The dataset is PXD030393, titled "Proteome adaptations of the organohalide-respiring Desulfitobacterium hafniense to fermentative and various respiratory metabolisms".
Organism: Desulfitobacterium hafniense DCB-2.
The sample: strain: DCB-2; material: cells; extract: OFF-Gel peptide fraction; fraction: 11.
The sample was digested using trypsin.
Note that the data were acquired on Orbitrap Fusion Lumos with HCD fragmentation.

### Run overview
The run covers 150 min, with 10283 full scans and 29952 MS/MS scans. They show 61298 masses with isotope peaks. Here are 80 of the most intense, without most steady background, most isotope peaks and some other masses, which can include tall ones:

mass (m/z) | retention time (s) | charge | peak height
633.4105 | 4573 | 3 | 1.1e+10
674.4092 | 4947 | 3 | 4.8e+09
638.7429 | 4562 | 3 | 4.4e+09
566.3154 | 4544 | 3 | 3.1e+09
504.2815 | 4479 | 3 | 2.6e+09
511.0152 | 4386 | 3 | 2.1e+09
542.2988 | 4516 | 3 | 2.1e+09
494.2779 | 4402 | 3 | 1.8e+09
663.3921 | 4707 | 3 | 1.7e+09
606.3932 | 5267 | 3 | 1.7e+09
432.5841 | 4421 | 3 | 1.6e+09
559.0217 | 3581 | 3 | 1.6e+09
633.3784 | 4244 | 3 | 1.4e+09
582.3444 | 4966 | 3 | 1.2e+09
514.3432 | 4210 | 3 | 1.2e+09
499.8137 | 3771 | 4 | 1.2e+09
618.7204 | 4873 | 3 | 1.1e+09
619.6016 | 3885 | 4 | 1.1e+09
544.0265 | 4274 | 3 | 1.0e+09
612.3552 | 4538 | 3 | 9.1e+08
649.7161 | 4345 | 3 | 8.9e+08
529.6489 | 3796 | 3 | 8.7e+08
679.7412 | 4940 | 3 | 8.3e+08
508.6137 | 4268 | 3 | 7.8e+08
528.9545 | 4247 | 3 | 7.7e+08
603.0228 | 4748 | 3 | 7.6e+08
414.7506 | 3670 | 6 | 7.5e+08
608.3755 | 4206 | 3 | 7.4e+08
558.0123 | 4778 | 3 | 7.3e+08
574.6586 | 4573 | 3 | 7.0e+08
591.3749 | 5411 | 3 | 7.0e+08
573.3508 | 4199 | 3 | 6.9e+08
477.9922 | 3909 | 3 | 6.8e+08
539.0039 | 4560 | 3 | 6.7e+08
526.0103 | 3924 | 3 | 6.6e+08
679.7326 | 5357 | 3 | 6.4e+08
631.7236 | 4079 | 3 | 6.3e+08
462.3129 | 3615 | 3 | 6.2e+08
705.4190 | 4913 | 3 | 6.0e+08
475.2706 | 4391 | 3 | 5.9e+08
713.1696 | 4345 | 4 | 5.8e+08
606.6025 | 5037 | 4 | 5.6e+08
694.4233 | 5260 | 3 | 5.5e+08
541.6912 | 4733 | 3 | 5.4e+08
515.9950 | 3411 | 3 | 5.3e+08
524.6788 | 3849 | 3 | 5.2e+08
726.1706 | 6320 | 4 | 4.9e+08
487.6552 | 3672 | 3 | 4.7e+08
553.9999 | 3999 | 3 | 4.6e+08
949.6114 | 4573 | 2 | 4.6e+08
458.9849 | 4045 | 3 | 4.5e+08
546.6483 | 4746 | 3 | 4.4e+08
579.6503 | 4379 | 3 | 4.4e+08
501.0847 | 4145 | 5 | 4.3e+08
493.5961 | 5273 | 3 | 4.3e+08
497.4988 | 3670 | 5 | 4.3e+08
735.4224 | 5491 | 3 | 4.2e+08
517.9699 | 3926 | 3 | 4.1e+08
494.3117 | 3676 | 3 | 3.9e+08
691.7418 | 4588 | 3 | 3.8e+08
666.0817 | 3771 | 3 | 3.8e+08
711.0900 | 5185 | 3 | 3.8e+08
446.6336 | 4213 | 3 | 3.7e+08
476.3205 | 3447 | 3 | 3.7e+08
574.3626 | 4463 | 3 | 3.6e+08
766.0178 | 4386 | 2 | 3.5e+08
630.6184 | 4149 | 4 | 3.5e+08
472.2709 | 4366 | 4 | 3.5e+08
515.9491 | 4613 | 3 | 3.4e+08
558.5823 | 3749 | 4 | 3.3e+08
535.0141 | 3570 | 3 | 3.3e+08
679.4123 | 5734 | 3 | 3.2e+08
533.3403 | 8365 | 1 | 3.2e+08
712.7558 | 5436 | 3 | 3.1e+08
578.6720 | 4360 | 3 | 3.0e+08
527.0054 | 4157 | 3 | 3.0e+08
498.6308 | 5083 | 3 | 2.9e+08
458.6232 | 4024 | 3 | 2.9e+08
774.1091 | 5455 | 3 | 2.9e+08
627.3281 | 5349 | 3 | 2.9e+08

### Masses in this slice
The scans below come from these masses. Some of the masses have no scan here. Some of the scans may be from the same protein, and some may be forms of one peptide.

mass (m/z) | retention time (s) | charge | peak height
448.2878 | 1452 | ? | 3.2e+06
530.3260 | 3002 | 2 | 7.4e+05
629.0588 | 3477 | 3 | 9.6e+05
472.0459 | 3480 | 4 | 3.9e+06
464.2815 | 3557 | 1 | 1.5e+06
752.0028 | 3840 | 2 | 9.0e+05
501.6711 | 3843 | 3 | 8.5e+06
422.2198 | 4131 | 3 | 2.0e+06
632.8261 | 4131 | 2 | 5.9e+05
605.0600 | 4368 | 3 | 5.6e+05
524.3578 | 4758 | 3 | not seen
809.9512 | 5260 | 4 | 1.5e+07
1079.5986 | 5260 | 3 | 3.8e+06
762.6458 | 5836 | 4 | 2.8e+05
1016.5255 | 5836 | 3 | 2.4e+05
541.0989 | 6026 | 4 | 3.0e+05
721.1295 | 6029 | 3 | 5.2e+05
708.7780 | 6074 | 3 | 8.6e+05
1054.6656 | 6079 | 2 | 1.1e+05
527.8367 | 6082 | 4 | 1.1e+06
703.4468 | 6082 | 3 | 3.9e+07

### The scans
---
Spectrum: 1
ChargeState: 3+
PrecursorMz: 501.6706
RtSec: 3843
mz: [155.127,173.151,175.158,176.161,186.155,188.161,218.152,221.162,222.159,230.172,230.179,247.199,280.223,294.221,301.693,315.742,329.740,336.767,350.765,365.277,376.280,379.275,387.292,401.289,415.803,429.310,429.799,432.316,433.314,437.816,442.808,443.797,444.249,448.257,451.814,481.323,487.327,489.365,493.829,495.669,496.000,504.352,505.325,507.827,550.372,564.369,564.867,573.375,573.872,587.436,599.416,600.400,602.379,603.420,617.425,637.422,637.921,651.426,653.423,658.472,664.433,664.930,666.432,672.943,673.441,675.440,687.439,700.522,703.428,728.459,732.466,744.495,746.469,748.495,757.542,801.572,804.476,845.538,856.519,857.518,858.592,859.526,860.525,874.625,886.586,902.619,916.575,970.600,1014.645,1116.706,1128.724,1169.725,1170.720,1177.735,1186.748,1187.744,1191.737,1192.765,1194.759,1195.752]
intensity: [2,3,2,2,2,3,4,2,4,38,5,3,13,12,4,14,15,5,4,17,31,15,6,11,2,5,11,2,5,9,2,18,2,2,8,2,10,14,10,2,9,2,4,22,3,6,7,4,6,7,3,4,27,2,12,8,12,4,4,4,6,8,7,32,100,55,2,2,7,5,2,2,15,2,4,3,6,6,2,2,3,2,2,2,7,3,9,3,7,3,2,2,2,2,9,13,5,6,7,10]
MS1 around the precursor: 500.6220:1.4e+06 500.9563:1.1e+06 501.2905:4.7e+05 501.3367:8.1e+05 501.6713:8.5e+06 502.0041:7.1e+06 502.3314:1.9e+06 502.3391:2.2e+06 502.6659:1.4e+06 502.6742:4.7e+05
Interpretation: [TMT6plex]-K[TMT6plex]AVEQIK[TMT6plex]
Reliability: 99%
Could also be: none close
Source protein: DegV family protein (Dhaf_2816, B8FXC1)
Marked peaks: whole tag = 230.172 | b1²⁺ = 294.221 | b2²⁺ = 329.740 | y1 = 376.280 | b3²⁺ = 379.275 | b4²⁺ = 443.797 | y2 = 489.365 | parent-H2O³⁺ = 495.669 | parent-NH3³⁺ = 496.000 | b5²⁺ = 507.827 | b6²⁺ = 564.369 | b6²⁺ iso1 = 564.867 | b1 = 587.436 | y3-H2O = 599.416 | y3-NH3 = 600.400 | y3 = 617.425 | b2 = 658.472 | y4-H2O = 728.459 | y4 = 746.469 | b3 = 757.542 | y5 = 845.538 | a4 = 858.592 | b4 = 886.586 | y6 = 916.575 | b5 = 1014.645

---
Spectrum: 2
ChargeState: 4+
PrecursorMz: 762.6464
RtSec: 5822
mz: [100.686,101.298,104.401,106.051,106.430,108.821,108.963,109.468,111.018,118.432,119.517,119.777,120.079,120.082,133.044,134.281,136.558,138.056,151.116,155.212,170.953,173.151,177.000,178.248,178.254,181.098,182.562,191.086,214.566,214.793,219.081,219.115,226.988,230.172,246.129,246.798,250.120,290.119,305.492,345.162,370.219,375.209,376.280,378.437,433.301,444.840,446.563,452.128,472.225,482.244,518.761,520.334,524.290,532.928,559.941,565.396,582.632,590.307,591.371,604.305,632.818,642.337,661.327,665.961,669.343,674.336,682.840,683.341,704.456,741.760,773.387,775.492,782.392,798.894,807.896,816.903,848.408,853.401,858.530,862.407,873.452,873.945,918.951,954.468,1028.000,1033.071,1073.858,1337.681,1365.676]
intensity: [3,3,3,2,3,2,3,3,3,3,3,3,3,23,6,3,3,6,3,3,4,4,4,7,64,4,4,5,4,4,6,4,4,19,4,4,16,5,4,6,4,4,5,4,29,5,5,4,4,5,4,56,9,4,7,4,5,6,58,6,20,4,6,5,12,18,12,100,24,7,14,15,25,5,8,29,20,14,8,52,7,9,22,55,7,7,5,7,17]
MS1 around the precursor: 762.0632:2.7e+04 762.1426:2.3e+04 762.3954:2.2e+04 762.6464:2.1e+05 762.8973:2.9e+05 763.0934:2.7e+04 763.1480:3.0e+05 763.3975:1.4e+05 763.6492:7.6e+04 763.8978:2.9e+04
Interpretation: [TMT6plex]-K[TMT6plex]NC[Carbamidomethyl]GEC[Carbamidomethyl]GTPTC[Carbamidomethyl]LAFAM[Oxidation]ALASGK[TMT6plex]
Reliability: 99%
Could also be: none close
Source protein: CO dehydrogenase/acetyl-CoA synthase delta subunit, TIM barrel (Dhaf_2796, B8FXA1)
Marked peaks: immonium F = 120.082 | immonium C(cam) = 133.044 | int(AM[Oxidation]-CO) = 191.086 | int(AM[Oxidation]) = 219.081 | int(AF) = 219.115 | whole tag = 230.172 | int(AM[Oxidation]A) = 290.119 | int(C[Carbamidomethyl]LA) = 345.162 | y1 = 376.280 | y2 = 433.301 | int(PTC[Carbamidomethyl]L) = 472.225 | y3 = 520.334 | b5²⁺ = 524.290 | y4 = 591.371 | b6²⁺ = 604.305 | b7²⁺ = 632.818 | b8-H2O²⁺ = 674.336 | b8²⁺ = 683.341 | y5 = 704.456 | b10-H2O²⁺ = 773.387 | y6 = 775.492 | b10²⁺ = 782.392 | b11-H2O²⁺ = 853.401 | y7-CH4SO = 858.530 | b11²⁺ = 862.407 | b12²⁺ = 918.951 | b13²⁺ = 954.468 | b14²⁺ = 1028.000 | a8 = 1337.681 | b8 = 1365.676

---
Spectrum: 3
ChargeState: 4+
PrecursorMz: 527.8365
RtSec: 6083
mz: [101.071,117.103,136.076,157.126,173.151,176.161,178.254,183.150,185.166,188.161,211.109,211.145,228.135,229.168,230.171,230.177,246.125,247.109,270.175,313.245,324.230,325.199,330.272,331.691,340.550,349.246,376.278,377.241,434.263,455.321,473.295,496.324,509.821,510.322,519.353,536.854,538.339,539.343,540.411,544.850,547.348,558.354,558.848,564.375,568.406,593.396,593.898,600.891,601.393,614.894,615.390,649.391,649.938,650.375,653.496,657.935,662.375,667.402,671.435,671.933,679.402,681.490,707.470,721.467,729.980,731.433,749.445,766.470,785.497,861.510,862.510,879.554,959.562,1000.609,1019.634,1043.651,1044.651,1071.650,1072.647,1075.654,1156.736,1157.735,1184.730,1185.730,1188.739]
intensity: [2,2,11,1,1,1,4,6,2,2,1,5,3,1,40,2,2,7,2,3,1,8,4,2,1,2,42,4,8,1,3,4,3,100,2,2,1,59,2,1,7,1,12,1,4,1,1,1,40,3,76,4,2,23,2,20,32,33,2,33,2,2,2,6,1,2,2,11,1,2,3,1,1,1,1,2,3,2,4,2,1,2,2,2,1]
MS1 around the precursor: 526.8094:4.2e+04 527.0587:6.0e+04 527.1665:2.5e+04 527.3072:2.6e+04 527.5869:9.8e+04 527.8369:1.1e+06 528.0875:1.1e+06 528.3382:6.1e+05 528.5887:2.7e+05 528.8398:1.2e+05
Interpretation: [TMT6plex]-FGLDK[TMT6plex]PLIVQYK[TMT6plex]
Reliability: 99%
Could also be: none close
Source protein: Binding-protein-dependent transport systems inner membrane component (Dhaf_3020, B8FZY2)
Marked peaks: immonium Q = 101.071 | immonium Y = 136.076 | int(PL-CO) = 183.150 | int(PL) = 211.145 | int(VQ) = 228.135 | whole tag = 230.171 | y2²⁺ = 270.175 | int(PLI) = 324.230 | a1 = 349.246 | y1 = 376.278 | b1 = 377.241 | b2 = 434.263 | int(K[TMT6plex]P) = 455.321 | int(DK[TMT6plex]) = 473.295 | b5²⁺ = 510.322 | a3 = 519.353 | y2 = 539.343 | b3 = 547.348 | b6²⁺ = 558.848 | int(K[TMT6plex]PL) = 568.406 | b7²⁺ = 615.390 | y3-H2O = 649.391 | y3-NH3 = 650.375 | b4 = 662.375 | y3 = 667.402 | b8²⁺ = 671.933 | int(K[TMT6plex]PLI) = 681.490 | b9²⁺ = 721.467 | y4-NH3 = 749.445 | y4 = 766.470 | b10²⁺ = 785.497 | y5 = 879.554 | b5 = 1019.634

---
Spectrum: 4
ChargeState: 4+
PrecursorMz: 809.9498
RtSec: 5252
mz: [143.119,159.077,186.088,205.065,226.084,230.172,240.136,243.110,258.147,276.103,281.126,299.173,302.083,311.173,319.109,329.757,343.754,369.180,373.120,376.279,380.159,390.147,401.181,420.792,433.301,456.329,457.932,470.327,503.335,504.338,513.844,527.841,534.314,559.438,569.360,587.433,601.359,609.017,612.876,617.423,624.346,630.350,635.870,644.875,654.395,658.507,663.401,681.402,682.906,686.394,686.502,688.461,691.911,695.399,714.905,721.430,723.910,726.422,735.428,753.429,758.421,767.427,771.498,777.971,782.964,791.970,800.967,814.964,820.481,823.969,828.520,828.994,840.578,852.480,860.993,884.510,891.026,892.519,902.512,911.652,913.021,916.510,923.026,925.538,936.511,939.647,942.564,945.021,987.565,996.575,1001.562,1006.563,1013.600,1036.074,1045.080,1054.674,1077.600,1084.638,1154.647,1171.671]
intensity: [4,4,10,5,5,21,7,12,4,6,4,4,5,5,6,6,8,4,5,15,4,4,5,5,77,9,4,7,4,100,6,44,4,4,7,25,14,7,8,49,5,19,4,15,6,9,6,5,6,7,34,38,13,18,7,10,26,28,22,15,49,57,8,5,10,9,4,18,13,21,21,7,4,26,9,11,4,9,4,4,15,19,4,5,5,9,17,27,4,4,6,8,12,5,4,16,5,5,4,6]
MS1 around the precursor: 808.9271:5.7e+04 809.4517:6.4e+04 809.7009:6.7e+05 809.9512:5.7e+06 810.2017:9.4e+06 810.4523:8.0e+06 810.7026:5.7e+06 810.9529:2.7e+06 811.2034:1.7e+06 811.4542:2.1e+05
Interpretation: [TMT6plex]-K[TMT6plex]VPGVDM[Oxidation]STGSLGQGLSAANGM[Oxidation]ALAGK[TMT6plex]
Reliability: 99%
Could also be: none close
Source protein: Transketolase domain protein (Dhaf_4745, B8FYY8)
Marked peaks: int(TG) = 159.077 | int(GQ) = 186.088 | int(GM[Oxidation]) = 205.065 | whole tag = 230.172 | int(GSL-H2O) = 240.136 | int(GQG) = 243.110 | int(GSL) = 258.147 | int(GM[Oxidation]A) = 276.103 | int(LGQ) = 299.173 | int(NGM[Oxidation]) = 319.109 | b2²⁺ = 343.754 | int(PGVD) = 369.180 | y1 = 376.279 | int(ANGM[Oxidation]) = 390.147 | b4²⁺ = 420.792 | y2 = 433.301 | b5²⁺ = 470.327 | y3 = 504.338 | b6²⁺ = 527.841 | a1 = 559.438 | b1 = 587.433 | b7²⁺ = 601.359 | y4 = 617.423 | b8-H2O²⁺ = 635.870 | b8²⁺ = 644.875 | a2 = 658.507 | b9-H2O²⁺ = 686.394 | b2 = 686.502 | y5 = 688.461 | b9²⁺ = 695.399 | b10-H2O²⁺ = 714.905 | b10²⁺ = 723.910 | b11-H2O²⁺ = 758.421 | b11²⁺ = 767.427 | y6-CH4SO = 771.498 | b12-H2O²⁺ = 814.964 | b12²⁺ = 823.969 | y7-CH4SO = 828.520 | b4 = 840.578 | b13²⁺ = 852.480 | y7 = 892.519 | a5 = 911.652 | b14²⁺ = 916.510 | b15-NH3²⁺ = 936.511 | b5 = 939.647 | y8-CH4SO = 942.564 | b15²⁺ = 945.021 | b16²⁺ = 1001.562 | y8 = 1006.563 | y9-CH4SO = 1013.600 | b17-H2O²⁺ = 1036.074 | b17²⁺ = 1045.080 | b6 = 1054.674 | y9 = 1077.600 | y10-CH4SO = 1084.638 | y11-CH4SO = 1171.671

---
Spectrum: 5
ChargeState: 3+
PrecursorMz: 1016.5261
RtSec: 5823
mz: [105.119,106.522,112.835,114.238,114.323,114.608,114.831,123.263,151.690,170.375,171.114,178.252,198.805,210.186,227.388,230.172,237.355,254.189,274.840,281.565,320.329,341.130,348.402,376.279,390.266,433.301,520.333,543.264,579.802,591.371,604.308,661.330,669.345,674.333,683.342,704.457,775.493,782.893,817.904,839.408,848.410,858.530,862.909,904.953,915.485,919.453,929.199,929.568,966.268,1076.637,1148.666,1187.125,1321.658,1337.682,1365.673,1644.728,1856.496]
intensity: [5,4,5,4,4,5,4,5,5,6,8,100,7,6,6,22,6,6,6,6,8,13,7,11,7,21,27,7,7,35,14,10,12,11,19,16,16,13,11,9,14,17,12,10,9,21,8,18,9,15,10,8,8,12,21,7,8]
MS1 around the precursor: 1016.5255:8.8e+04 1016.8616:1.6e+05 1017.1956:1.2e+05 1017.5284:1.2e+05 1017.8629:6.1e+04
The same neutral mass as scan 2, in a different charge state and at about the same time. The peaks in common include scan 2's b8, b8²⁺, y1, y2, y3, y4, y5 and y6.
Interpretation: [TMT6plex]-K[TMT6plex]NC[Carbamidomethyl]GEC[Carbamidomethyl]GTPTC[Carbamidomethyl]LAFAM[Oxidation]ALASGK[TMT6plex]
Reliability: 90%
Could also be: none close
Source protein: CO dehydrogenase/acetyl-CoA synthase delta subunit, TIM barrel (Dhaf_2796, B8FXA1)
Marked peaks: whole tag = 230.172 | y1 = 376.279 | y2 = 433.301 | y3 = 520.333 | int(PTC[Carbamidomethyl]LA) = 543.264 | y4 = 591.371 | b6²⁺ = 604.308 | b8-H2O²⁺ = 674.333 | b8²⁺ = 683.342 | y5 = 704.457 | y6 = 775.493 | y7-CH4SO = 858.530 | y8-CH4SO = 929.568 | y9-CH4SO = 1076.637 | a8 = 1337.682 | b8 = 1365.673

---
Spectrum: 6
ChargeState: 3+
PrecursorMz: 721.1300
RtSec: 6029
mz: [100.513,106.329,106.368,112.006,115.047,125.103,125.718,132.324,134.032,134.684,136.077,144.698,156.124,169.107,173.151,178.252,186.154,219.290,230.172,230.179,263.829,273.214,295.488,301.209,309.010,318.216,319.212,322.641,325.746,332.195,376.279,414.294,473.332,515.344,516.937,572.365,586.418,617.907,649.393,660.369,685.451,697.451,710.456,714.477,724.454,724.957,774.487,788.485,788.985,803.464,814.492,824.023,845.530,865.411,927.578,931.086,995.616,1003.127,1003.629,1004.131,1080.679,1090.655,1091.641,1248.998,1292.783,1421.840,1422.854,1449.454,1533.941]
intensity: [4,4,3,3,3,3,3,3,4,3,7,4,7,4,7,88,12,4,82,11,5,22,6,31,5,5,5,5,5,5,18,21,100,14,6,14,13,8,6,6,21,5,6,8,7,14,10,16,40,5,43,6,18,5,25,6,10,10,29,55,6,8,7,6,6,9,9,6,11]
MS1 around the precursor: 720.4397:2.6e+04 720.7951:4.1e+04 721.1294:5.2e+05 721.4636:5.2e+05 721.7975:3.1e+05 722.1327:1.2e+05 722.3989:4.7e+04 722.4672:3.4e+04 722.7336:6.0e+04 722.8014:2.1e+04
Interpretation: [TMT6plex]-ALTGLEIYK[TMT6plex]QLPK[TMT6plex]
Reliability: 99%
Could also be: none close
Source protein: CO dehydrogenase/acetyl-CoA synthase delta subunit, TIM barrel (Dhaf_2796, B8FXA1)
Marked peaks: immonium Y = 136.077 | whole tag = 230.172 | a1 = 273.214 | b1 = 301.209 | y1 = 376.279 | b2 = 414.294 | y2 = 473.332 | b3 = 515.344 | b4 = 572.365 | y3 = 586.418 | y6²⁺ = 617.907 | int(YK[TMT6plex]Q) = 649.393 | b5 = 685.451 | y4-NH3 = 697.451 | y4 = 714.477 | b9²⁺ = 724.454 | b10²⁺ = 788.485 | b6 = 814.492 | y10²⁺ = 824.023 | b7 = 927.578 | y12²⁺ = 931.086

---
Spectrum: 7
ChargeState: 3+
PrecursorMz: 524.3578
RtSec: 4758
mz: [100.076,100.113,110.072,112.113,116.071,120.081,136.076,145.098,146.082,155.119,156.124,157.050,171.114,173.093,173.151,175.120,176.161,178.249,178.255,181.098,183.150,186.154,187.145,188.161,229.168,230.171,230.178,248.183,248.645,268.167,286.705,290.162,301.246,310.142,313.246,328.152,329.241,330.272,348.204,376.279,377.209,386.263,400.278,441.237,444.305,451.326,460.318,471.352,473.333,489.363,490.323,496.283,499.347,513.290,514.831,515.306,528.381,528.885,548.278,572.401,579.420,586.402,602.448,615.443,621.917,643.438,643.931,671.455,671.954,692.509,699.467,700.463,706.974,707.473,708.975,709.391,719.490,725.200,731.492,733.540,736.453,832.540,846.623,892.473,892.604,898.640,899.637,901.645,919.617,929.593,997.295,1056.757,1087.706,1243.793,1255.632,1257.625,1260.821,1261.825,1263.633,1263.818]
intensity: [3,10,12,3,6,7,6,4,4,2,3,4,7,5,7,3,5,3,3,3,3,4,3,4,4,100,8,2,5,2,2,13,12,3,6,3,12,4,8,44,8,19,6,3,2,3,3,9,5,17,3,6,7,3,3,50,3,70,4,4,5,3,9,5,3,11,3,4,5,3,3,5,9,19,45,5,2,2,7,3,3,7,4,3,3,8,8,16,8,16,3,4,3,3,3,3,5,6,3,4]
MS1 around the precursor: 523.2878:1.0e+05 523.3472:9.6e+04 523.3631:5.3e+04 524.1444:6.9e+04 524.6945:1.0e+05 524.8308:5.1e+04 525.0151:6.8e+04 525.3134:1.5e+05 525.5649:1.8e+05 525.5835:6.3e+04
Interpretation: [TMT6plex]-VADPILK[TMT6plex]K[TMT6plex]
Reliability: 95%
Could also be: none close
Source protein: Nitrate reductase gamma subunit (Dhaf_0248, B8G0P7)
Marked peaks: whole tag = 230.171 | a1 = 301.246 | b1 = 329.241 | y1 = 376.279 | b2 = 400.278 | b3 = 515.306 | y5²⁺ = 528.885 | y6²⁺ = 586.402 | y7²⁺ = 621.917 | y2 = 733.540 | y3 = 846.623 | y5 = 1056.757

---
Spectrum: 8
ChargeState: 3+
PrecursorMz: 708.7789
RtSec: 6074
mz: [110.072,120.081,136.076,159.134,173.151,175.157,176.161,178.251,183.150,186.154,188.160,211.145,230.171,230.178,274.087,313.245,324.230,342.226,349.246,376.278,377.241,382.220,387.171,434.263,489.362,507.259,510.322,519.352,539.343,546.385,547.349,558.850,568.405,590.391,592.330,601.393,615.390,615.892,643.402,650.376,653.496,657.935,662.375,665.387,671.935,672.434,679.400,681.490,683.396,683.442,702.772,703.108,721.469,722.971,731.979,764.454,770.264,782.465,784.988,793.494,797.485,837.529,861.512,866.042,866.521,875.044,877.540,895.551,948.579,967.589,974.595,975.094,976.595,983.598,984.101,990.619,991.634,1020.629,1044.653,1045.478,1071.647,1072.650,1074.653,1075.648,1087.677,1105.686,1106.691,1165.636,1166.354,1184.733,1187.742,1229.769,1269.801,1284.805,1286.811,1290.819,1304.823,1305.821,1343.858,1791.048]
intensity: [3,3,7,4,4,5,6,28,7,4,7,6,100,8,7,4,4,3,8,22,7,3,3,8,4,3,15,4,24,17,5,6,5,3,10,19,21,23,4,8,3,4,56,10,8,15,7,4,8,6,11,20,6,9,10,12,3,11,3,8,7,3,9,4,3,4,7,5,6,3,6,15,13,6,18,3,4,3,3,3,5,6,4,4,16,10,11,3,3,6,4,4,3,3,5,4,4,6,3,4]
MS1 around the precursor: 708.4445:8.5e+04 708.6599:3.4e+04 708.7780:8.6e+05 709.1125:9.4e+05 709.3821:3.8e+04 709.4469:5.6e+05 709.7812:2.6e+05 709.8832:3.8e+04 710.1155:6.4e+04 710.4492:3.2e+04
Interpretation: none found

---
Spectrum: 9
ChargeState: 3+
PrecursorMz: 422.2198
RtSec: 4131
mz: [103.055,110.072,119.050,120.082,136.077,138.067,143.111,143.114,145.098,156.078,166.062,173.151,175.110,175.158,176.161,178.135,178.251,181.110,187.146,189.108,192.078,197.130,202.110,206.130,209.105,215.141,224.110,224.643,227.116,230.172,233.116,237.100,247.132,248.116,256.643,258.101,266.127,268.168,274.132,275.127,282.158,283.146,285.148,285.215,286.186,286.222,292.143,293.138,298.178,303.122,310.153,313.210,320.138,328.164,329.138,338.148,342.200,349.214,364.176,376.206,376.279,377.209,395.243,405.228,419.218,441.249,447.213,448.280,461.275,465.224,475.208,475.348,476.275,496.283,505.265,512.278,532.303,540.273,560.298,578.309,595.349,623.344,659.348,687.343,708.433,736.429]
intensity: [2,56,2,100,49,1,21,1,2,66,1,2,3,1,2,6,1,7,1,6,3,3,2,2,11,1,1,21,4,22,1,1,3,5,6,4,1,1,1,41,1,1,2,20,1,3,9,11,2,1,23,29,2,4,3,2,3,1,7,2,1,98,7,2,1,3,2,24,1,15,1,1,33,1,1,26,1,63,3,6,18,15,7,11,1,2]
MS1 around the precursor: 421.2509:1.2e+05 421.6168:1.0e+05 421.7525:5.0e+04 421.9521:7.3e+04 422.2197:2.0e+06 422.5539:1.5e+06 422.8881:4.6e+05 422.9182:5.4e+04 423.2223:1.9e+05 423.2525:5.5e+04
Interpretation: [TMT6plex]-M[Oxidation]YFLTAHH
Reliability: 99%
Could also be: none close
Source protein: Protease 1 (P15636, Achromobacter lyticus), a common contaminant
Marked peaks: immonium H = 110.072 | immonium F = 120.082 | immonium Y = 136.077 | y1-H2O = 138.067 | y1 = 156.078 | int(AH-CO) = 181.110 | int(LT-CO) = 187.146 | int(LT-H2O) = 197.130 | int(AH) = 209.105 | int(LT) = 215.141 | y4-H2O²⁺ = 224.110 | whole tag = 230.172 | y4²⁺ = 233.116 | y2-H2O = 275.127 | int(TAH-H2O) = 292.143 | y2 = 293.138 | int(TAH) = 310.153 | a1 = 349.214 | y3 = 364.176 | b1 = 377.209 | y4-H2O = 447.213 | y4 = 465.224 | b2-CH4SO = 476.275 | a2 = 512.278 | b2 = 540.273 | y5-H2O = 560.298 | y5 = 578.309 | b3-CH4SO = 623.344 | a3 = 659.348 | b3 = 687.343 | b4-CH4SO = 736.429

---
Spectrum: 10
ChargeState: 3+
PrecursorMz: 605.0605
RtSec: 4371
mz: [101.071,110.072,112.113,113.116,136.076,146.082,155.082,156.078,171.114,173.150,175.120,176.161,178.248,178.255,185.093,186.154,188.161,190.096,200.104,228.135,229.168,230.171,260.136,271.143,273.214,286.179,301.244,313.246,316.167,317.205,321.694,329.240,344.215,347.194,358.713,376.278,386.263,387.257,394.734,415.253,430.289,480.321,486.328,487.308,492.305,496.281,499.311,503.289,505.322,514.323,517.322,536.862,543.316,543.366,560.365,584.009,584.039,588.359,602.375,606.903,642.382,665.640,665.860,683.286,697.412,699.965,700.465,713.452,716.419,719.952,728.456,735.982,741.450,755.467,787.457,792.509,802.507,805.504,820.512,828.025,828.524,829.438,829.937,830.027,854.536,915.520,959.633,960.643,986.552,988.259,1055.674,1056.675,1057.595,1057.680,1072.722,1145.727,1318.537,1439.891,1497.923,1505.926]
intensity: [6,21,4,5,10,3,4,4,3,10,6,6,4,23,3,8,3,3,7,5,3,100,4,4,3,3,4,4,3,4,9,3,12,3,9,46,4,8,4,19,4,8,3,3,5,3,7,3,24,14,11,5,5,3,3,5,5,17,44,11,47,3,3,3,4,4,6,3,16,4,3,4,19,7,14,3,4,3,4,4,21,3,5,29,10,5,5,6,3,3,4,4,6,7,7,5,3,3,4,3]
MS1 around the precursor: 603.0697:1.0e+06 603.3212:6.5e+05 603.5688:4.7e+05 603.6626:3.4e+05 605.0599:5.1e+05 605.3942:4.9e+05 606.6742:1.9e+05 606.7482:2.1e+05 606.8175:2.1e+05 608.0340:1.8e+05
Interpretation: [TMT6plex]-NAVQVIK[TMT6plex]PEK[TMT6plex]
Reliability: 99%
Could also be: none close
Source protein: 4Fe-4S ferredoxin iron-sulfur binding domain protein (Dhaf_1206, B8G149)
Marked peaks: immonium Q = 101.071 | whole tag = 230.171 | b1 = 344.215 | y1 = 376.278 | a2 = 387.257 | b2 = 415.253 | y4²⁺ = 480.321 | a3 = 486.328 | y2-H2O = 487.308 | y2 = 505.322 | b3 = 514.323 | y5²⁺ = 536.862 | y3 = 602.375 | b4 = 642.382 | y8²⁺ = 699.965 | y8²⁺ iso1 = 700.465 | a5 = 713.452 | b5 = 741.450 | b6 = 854.536 | y4 = 959.633 | y4 iso1 = 960.643 | y5 = 1072.722

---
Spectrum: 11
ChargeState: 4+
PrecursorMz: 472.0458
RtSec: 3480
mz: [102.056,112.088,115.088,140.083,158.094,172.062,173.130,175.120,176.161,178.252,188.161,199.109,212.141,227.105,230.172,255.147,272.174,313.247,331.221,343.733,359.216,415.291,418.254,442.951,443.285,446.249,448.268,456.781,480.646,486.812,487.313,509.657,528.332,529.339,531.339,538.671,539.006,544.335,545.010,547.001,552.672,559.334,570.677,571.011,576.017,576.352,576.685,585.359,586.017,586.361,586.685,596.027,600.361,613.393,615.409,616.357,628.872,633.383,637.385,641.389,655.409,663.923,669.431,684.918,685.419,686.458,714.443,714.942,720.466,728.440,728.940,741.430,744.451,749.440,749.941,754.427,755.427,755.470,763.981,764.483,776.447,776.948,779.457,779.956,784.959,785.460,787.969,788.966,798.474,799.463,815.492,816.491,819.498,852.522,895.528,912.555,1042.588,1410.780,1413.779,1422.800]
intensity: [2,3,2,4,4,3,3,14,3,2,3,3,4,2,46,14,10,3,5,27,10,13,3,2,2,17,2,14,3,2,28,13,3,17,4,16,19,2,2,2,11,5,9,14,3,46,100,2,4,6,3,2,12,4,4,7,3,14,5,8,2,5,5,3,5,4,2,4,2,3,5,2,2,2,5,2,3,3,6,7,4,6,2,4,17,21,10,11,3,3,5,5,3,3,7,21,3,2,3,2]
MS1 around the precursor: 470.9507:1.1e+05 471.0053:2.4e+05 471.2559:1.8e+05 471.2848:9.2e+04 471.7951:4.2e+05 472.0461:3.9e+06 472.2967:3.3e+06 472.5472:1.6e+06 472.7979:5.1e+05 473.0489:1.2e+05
Interpretation: [TMT6plex]-ESLGK[TMT6plex]PEGK[TMT6plex]PR
Reliability: 99%
Could also be: none close
Source protein: Uncharacterized protein (Dhaf_2898, B8FYJ8)
Marked peaks: immonium E = 102.056 | immonium R-NH3 = 112.088 | y1-NH3 = 158.094 | y1 = 175.120 | whole tag = 230.172 | y2-NH3 = 255.147 | y2 = 272.174 | a1 = 331.221 | y4²⁺ = 343.733 | b1 = 359.216 | a2 = 418.254 | y8³⁺ = 442.951 | y8³⁺ iso1 = 443.285 | b2 = 446.249 | y6-NH3²⁺ = 448.268 | y6²⁺ = 456.781 | y9³⁺ = 480.646 | b5²⁺ = 487.313 | y10³⁺ = 509.657 | a3 = 531.339 | b9³⁺ = 538.671 | b9³⁺ iso1 = 539.006 | int(EGK[TMT6plex]) = 544.335 | b3 = 559.334 | b7²⁺ = 600.361 | int(SLGK[TMT6plex]) = 615.409 | b4 = 616.357 | b8²⁺ = 628.872 | int(GK[TMT6plex]PE) = 641.389 | y8-NH3²⁺ = 655.409 | y8²⁺ = 663.923 | y4-NH3 = 669.431 | y4 = 686.458 | y9²⁺ = 720.466 | y10-NH3²⁺ = 755.470 | y10²⁺ = 763.981 | y10²⁺ iso1 = 764.483 | y5-NH3 = 798.474 | y6-NH3 = 895.528 | y6 = 912.555

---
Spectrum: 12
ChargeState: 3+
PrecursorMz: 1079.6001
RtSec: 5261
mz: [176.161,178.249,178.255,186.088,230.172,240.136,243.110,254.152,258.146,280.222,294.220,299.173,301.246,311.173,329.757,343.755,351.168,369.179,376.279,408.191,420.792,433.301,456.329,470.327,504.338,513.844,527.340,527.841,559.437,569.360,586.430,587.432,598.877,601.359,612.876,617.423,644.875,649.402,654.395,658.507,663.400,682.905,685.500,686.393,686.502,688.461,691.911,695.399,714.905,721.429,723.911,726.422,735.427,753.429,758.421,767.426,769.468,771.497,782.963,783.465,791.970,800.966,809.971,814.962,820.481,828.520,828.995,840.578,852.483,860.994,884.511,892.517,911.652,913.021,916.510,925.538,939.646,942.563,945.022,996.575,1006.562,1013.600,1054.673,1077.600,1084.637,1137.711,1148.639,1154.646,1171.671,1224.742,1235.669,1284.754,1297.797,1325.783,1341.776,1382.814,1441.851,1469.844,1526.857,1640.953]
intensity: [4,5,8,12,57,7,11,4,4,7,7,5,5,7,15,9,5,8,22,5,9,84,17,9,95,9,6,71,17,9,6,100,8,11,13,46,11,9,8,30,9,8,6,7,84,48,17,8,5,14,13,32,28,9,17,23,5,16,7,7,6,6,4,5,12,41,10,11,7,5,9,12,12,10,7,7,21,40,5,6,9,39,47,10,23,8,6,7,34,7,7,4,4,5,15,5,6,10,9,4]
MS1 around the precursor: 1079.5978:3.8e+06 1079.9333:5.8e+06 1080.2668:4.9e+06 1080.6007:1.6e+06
The same neutral mass as scan 4, in a different charge state and at about the same time. The peaks in common include that scan's y1, y2, y3, y4, y5, y7, y8 and y9.
Interpretation: [TMT6plex]-K[TMT6plex]VPGVDM[Oxidation]STGSLGQGLSAANGM[Oxidation]ALAGK[TMT6plex]
Reliability: 99%
Could also be: none close
Source protein: Transketolase domain protein (Dhaf_4745, B8FYY8)
Marked peaks: int(GQ) = 186.088 | whole tag = 230.172 | int(GSL-H2O) = 240.136 | int(GQG) = 243.110 | int(VPG) = 254.152 | int(GSL) = 258.146 | b1²⁺ = 294.220 | int(LGQ) = 299.173 | b2²⁺ = 343.755 | int(PGVD) = 369.179 | y1 = 376.279 | b4²⁺ = 420.792 | y2 = 433.301 | b5²⁺ = 470.327 | y3 = 504.338 | b6²⁺ = 527.841 | a1 = 559.437 | b1 = 587.432 | b7²⁺ = 601.359 | y4 = 617.423 | b8²⁺ = 644.875 | a2 = 658.507 | b9-H2O²⁺ = 686.393 | b2 = 686.502 | y5 = 688.461 | b9²⁺ = 695.399 | b10-H2O²⁺ = 714.905 | b10²⁺ = 723.911 | b11-H2O²⁺ = 758.421 | b11²⁺ = 767.426 | y6-CH4SO = 771.497 | b12-H2O²⁺ = 814.962 | y7-CH4SO = 828.520 | b4 = 840.578 | b13²⁺ = 852.483 | y7 = 892.517 | a5 = 911.652 | b14²⁺ = 916.510 | b5 = 939.646 | y8-CH4SO = 942.563 | b15²⁺ = 945.022 | y8 = 1006.562 | y9-CH4SO = 1013.600 | b6 = 1054.673 | y9 = 1077.600 | y10-CH4SO = 1084.637 | b7-CH4SO = 1137.711 | y10 = 1148.639 | y11-CH4SO = 1171.671 | b8-CH4SO = 1224.742 | y11 = 1235.669 | y12-CH4SO = 1284.754 | y13-CH4SO = 1341.776 | b10-CH4SO = 1382.814 | y14-CH4SO = 1469.844 | y15-CH4SO = 1526.857

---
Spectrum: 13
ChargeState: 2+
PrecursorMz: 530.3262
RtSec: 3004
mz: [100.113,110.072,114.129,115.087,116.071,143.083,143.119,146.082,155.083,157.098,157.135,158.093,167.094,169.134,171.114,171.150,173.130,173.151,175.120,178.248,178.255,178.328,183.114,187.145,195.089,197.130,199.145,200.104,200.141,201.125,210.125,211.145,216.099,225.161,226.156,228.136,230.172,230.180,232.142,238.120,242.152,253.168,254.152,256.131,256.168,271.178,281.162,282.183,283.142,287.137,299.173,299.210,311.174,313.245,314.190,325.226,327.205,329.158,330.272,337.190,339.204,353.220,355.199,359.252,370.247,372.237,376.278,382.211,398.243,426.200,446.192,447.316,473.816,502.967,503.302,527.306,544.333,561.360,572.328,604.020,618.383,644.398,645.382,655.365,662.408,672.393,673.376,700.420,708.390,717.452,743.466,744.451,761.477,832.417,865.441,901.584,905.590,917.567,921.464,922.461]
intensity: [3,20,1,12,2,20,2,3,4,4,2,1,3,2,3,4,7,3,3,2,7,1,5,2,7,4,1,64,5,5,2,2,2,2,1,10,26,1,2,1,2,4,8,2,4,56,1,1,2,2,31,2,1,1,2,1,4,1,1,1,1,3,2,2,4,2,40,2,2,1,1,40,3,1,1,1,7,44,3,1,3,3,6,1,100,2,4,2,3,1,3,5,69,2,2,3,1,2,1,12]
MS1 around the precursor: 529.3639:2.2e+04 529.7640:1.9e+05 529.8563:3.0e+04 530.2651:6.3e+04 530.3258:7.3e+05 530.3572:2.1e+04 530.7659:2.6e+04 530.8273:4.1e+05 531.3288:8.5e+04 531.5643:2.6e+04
Interpretation: AAGVVTNAK[TMT6plex]
Reliability: 99%
Could also be: none close
Source protein: Prepilin-type N-terminal cleavage/methylation domain-containing protein (Dhaf_3556, B8FQB3)
Marked peaks: a2 = 115.087 | b2 = 143.083 | int(GV) = 157.098 | int(VV-CO) = 171.150 | int(VT-CO) = 173.130 | int(VT-H2O) = 183.114 | int(VV) = 199.145 | b3 = 200.104 | int(VT) = 201.125 | int(TN) = 216.099 | int(AGV) = 228.136 | whole tag = 230.172 | int(GVV) = 256.168 | a4 = 271.178 | b4-H2O = 281.162 | int(TNA) = 287.137 | b4 = 299.173 | int(AGVV) = 327.205 | y1-NH3 = 359.252 | a5 = 370.247 | y5-H2O²⁺ = 372.237 | y1 = 376.278 | b5 = 398.243 | y2 = 447.316 | y3-NH3 = 544.333 | y3 = 561.360 | y4-H2O = 644.398 | y4-NH3 = 645.382 | y4 = 662.408 | y5-H2O = 743.466 | y5-NH3 = 744.451 | y5 = 761.477 | y7 = 917.567

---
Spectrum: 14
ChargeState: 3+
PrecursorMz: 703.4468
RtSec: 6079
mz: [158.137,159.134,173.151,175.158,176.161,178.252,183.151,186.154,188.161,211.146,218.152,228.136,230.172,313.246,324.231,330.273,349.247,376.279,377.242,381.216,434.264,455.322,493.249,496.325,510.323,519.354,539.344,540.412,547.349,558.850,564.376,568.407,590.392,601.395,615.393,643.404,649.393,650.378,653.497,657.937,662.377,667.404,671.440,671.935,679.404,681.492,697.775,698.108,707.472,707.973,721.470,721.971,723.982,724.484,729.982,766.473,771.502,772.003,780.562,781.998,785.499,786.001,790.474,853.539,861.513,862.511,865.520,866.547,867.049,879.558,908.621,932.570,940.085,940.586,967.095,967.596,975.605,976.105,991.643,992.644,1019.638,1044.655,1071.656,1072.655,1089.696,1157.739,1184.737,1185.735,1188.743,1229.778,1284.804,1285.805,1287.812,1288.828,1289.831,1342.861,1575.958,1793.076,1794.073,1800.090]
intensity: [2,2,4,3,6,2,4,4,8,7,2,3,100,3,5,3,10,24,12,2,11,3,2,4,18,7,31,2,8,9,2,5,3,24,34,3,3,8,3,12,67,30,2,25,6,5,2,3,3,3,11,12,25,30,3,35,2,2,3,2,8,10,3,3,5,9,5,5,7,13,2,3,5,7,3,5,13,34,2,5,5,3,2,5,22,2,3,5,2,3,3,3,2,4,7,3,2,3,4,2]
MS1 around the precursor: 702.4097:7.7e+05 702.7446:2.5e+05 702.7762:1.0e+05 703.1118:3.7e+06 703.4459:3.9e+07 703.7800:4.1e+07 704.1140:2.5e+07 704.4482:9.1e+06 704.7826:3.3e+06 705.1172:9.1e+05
Same neutral mass as scan 3, in a different charge state and at about the same time. The peaks in common include that scan's b8²⁺, b9²⁺, b10²⁺, y1, y2, y3, y4 and y5.
Interpretation: [TMT6plex]-FGLDK[TMT6plex]PLIVQYK[TMT6plex]
Reliability: 99%
Could also be: none close
Source protein: Binding-protein-dependent transport systems inner membrane component (Dhaf_3020, B8FZY2)
Marked peaks: int(PL-CO) = 183.151 | int(PL) = 211.146 | int(VQ) = 228.136 | whole tag = 230.172 | int(PLI) = 324.231 | a1 = 349.247 | y1 = 376.279 | b1 = 377.242 | b2 = 434.264 | int(K[TMT6plex]P) = 455.322 | b5²⁺ = 510.323 | a3 = 519.354 | y2 = 539.344 | b3 = 547.349 | b6²⁺ = 558.850 | int(K[TMT6plex]PL) = 568.407 | b7²⁺ = 615.393 | int(GLDK[TMT6plex]) = 643.404 | y3-H2O = 649.393 | y3-NH3 = 650.378 | b4 = 662.377 | y3 = 667.404 | b8²⁺ = 671.935 | int(K[TMT6plex]PLI) = 681.492 | parent-NH3³⁺ = 697.775 | parent-NH3³⁺ iso1 = 698.108 | b9²⁺ = 721.470 | b9²⁺ iso1 = 721.971 | y8²⁺ = 723.982 | y8²⁺ iso1 = 724.484 | y4 = 766.473 | b10²⁺ = 785.499 | b10²⁺ iso1 = 786.001 | y11²⁺ = 866.547 | y11²⁺ iso1 = 867.049 | y5 = 879.558 | a5 = 991.643 | y6 = 992.644 | b5 = 1019.638 | y7 = 1089.696 | b7 = 1229.778 | b8 = 1342.861

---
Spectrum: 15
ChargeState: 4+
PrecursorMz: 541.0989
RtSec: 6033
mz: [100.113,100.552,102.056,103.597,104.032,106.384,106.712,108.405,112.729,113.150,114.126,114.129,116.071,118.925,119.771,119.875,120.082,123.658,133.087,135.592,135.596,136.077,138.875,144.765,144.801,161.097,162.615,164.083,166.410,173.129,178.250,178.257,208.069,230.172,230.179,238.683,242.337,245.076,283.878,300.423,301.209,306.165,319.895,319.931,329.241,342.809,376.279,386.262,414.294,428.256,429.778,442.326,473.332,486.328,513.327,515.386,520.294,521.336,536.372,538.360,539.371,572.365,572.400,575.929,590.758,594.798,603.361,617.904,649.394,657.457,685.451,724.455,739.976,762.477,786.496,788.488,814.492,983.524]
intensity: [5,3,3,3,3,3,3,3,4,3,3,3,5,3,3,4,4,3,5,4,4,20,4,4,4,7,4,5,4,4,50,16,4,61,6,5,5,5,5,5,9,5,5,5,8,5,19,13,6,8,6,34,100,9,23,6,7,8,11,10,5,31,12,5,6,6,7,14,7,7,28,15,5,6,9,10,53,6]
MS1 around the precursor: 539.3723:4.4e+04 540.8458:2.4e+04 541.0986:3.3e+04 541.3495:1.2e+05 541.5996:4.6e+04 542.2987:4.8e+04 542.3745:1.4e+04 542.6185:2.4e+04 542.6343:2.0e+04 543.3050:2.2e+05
The same neutral mass as scan 6, at another charge and at about the same time. Recurring here: that scan's b4, b5, b6, b9²⁺, b10²⁺, y1, y2 and y6²⁺.
Interpretation: [TMT6plex]-ALTGLEIYK[TMT6plex]QLPK[TMT6plex]
Reliability: 99%
Could also be: none close
Source protein: CO dehydrogenase/acetyl-CoA synthase delta subunit, TIM barrel (Dhaf_2796, B8FXA1)
Marked peaks: immonium E = 102.056 | immonium Y = 136.077 | whole tag = 230.172 | b1 = 301.209 | y1 = 376.279 | b2 = 414.294 | y2 = 473.332 | y5²⁺ = 536.372 | b4 = 572.365 | y6²⁺ = 617.904 | int(YK[TMT6plex]Q) = 649.394 | a5 = 657.457 | b5 = 685.451 | b9²⁺ = 724.455 | int(IYK[TMT6plex]Q) = 762.477 | a6 = 786.496 | b10²⁺ = 788.488 | b6 = 814.492

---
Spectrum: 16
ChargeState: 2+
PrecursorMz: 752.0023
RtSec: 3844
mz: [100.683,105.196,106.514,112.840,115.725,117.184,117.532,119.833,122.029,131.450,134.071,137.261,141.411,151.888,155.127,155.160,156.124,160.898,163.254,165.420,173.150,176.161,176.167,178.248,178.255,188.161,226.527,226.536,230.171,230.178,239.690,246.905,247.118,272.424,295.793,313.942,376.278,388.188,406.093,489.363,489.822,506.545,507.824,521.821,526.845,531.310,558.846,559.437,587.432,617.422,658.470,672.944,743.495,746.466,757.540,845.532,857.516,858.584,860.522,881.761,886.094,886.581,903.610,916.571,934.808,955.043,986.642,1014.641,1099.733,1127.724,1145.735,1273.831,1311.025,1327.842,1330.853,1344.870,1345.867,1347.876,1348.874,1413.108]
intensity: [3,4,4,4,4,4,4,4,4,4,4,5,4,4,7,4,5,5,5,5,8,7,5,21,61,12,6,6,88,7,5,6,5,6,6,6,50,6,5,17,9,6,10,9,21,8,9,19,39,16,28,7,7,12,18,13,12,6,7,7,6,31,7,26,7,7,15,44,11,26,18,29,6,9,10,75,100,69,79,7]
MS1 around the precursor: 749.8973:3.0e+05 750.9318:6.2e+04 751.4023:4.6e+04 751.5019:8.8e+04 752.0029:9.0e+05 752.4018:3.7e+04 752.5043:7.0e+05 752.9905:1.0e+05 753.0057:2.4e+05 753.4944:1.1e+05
The same neutral mass as scan 1, in a different charge state and at about the same time. Recurring here: scan 1's b5, b5²⁺, y1, y2, y3, y4, y5 and y6.
Interpretation: [TMT6plex]-K[TMT6plex]AVEQIK[TMT6plex]
Reliability: 99%
Could also be: none close
Source protein: DegV family protein (Dhaf_2816, B8FXC1)
Marked peaks: whole tag = 230.171 | y1 = 376.278 | y2 = 489.363 | b5²⁺ = 507.824 | a1 = 559.437 | b1 = 587.432 | y3 = 617.422 | b2 = 658.470 | parent-NH3²⁺ = 743.495 | y4 = 746.466 | b3 = 757.540 | y5 = 845.532 | a4 = 858.584 | b4 = 886.581 | y6 = 916.571 | a5 = 986.642 | b5 = 1014.641 | a6 = 1099.733 | b6 = 1127.724

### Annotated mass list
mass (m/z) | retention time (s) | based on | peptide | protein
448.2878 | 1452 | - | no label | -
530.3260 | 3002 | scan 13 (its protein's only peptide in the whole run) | AAGVVTNAK[TMT6plex] | Prepilin-type N-terminal cleavage/methylation domain-containing protein (B8FQB3) (rests on one peptide)
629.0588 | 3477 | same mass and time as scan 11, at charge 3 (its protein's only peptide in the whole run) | [TMT6plex]-ESLGK[TMT6plex]PEGK[TMT6plex]PR | Uncharacterized protein (B8FYJ8) (rests on one peptide)
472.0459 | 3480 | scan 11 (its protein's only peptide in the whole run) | [TMT6plex]-ESLGK[TMT6plex]PEGK[TMT6plex]PR | Uncharacterized protein (B8FYJ8) (rests on one peptide)
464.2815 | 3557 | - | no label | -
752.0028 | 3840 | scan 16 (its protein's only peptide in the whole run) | [TMT6plex]-K[TMT6plex]AVEQIK[TMT6plex] | DegV family protein (B8FXC1) (rests on one peptide)
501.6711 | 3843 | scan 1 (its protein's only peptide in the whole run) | [TMT6plex]-K[TMT6plex]AVEQIK[TMT6plex] | DegV family protein (B8FXC1) (rests on one peptide)
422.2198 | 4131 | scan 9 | [TMT6plex]-M[Oxidation]YFLTAHH | Protease 1 (P15636) of Achromobacter lyticus, a contaminant
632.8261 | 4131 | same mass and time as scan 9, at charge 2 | [TMT6plex]-M[Oxidation]YFLTAHH | Protease 1 (P15636) of Achromobacter lyticus, a contaminant
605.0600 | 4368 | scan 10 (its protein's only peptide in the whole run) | [TMT6plex]-NAVQVIK[TMT6plex]PEK[TMT6plex] | 4Fe-4S ferredoxin iron-sulfur binding domain protein (B8G149) (rests on one peptide)
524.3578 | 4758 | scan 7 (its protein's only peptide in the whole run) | [TMT6plex]-VADPILK[TMT6plex]K[TMT6plex] | Nitrate reductase gamma subunit (B8G0P7) (rests on one peptide)
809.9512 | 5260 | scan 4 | [TMT6plex]-K[TMT6plex]VPGVDM[Oxidation]STGSLGQGLSAANGM[Oxidation]ALAGK[TMT6plex] | Transketolase domain protein (B8FYY8)
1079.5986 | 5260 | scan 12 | [TMT6plex]-K[TMT6plex]VPGVDM[Oxidation]STGSLGQGLSAANGM[Oxidation]ALAGK[TMT6plex] | Transketolase domain protein (B8FYY8)
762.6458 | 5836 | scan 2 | [TMT6plex]-K[TMT6plex]NC[Carbamidomethyl]GEC[Carbamidomethyl]GTPTC[Carbamidomethyl]LAFAM[Oxidation]ALASGK[TMT6plex] | CO dehydrogenase/acetyl-CoA synthase delta subunit, TIM barrel (B8FXA1)
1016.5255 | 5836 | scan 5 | [TMT6plex]-K[TMT6plex]NC[Carbamidomethyl]GEC[Carbamidomethyl]GTPTC[Carbamidomethyl]LAFAM[Oxidation]ALASGK[TMT6plex] | CO dehydrogenase/acetyl-CoA synthase delta subunit, TIM barrel (B8FXA1)
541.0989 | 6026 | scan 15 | [TMT6plex]-ALTGLEIYK[TMT6plex]QLPK[TMT6plex] | CO dehydrogenase/acetyl-CoA synthase delta subunit, TIM barrel (B8FXA1)
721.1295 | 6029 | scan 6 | [TMT6plex]-ALTGLEIYK[TMT6plex]QLPK[TMT6plex] | CO dehydrogenase/acetyl-CoA synthase delta subunit, TIM barrel (B8FXA1)
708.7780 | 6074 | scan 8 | no label | -
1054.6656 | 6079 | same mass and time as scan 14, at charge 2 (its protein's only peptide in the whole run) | [TMT6plex]-FGLDK[TMT6plex]PLIVQYK[TMT6plex] | Binding-protein-dependent transport systems inner membrane component (B8FZY2) (rests on one peptide)
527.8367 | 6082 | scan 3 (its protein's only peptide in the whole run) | [TMT6plex]-FGLDK[TMT6plex]PLIVQYK[TMT6plex] | Binding-protein-dependent transport systems inner membrane component (B8FZY2) (rests on one peptide)
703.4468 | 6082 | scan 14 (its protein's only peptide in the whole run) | [TMT6plex]-FGLDK[TMT6plex]PLIVQYK[TMT6plex] | Binding-protein-dependent transport systems inner membrane component (B8FZY2) (rests on one peptide)

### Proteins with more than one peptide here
- Scans 2, 5, 6 and 15: 2 peptides of CO dehydrogenase/acetyl-CoA synthase delta subunit, TIM barrel (Dhaf_2796, B8FXA1). These scans cover residues 2-36 of its 440 residues.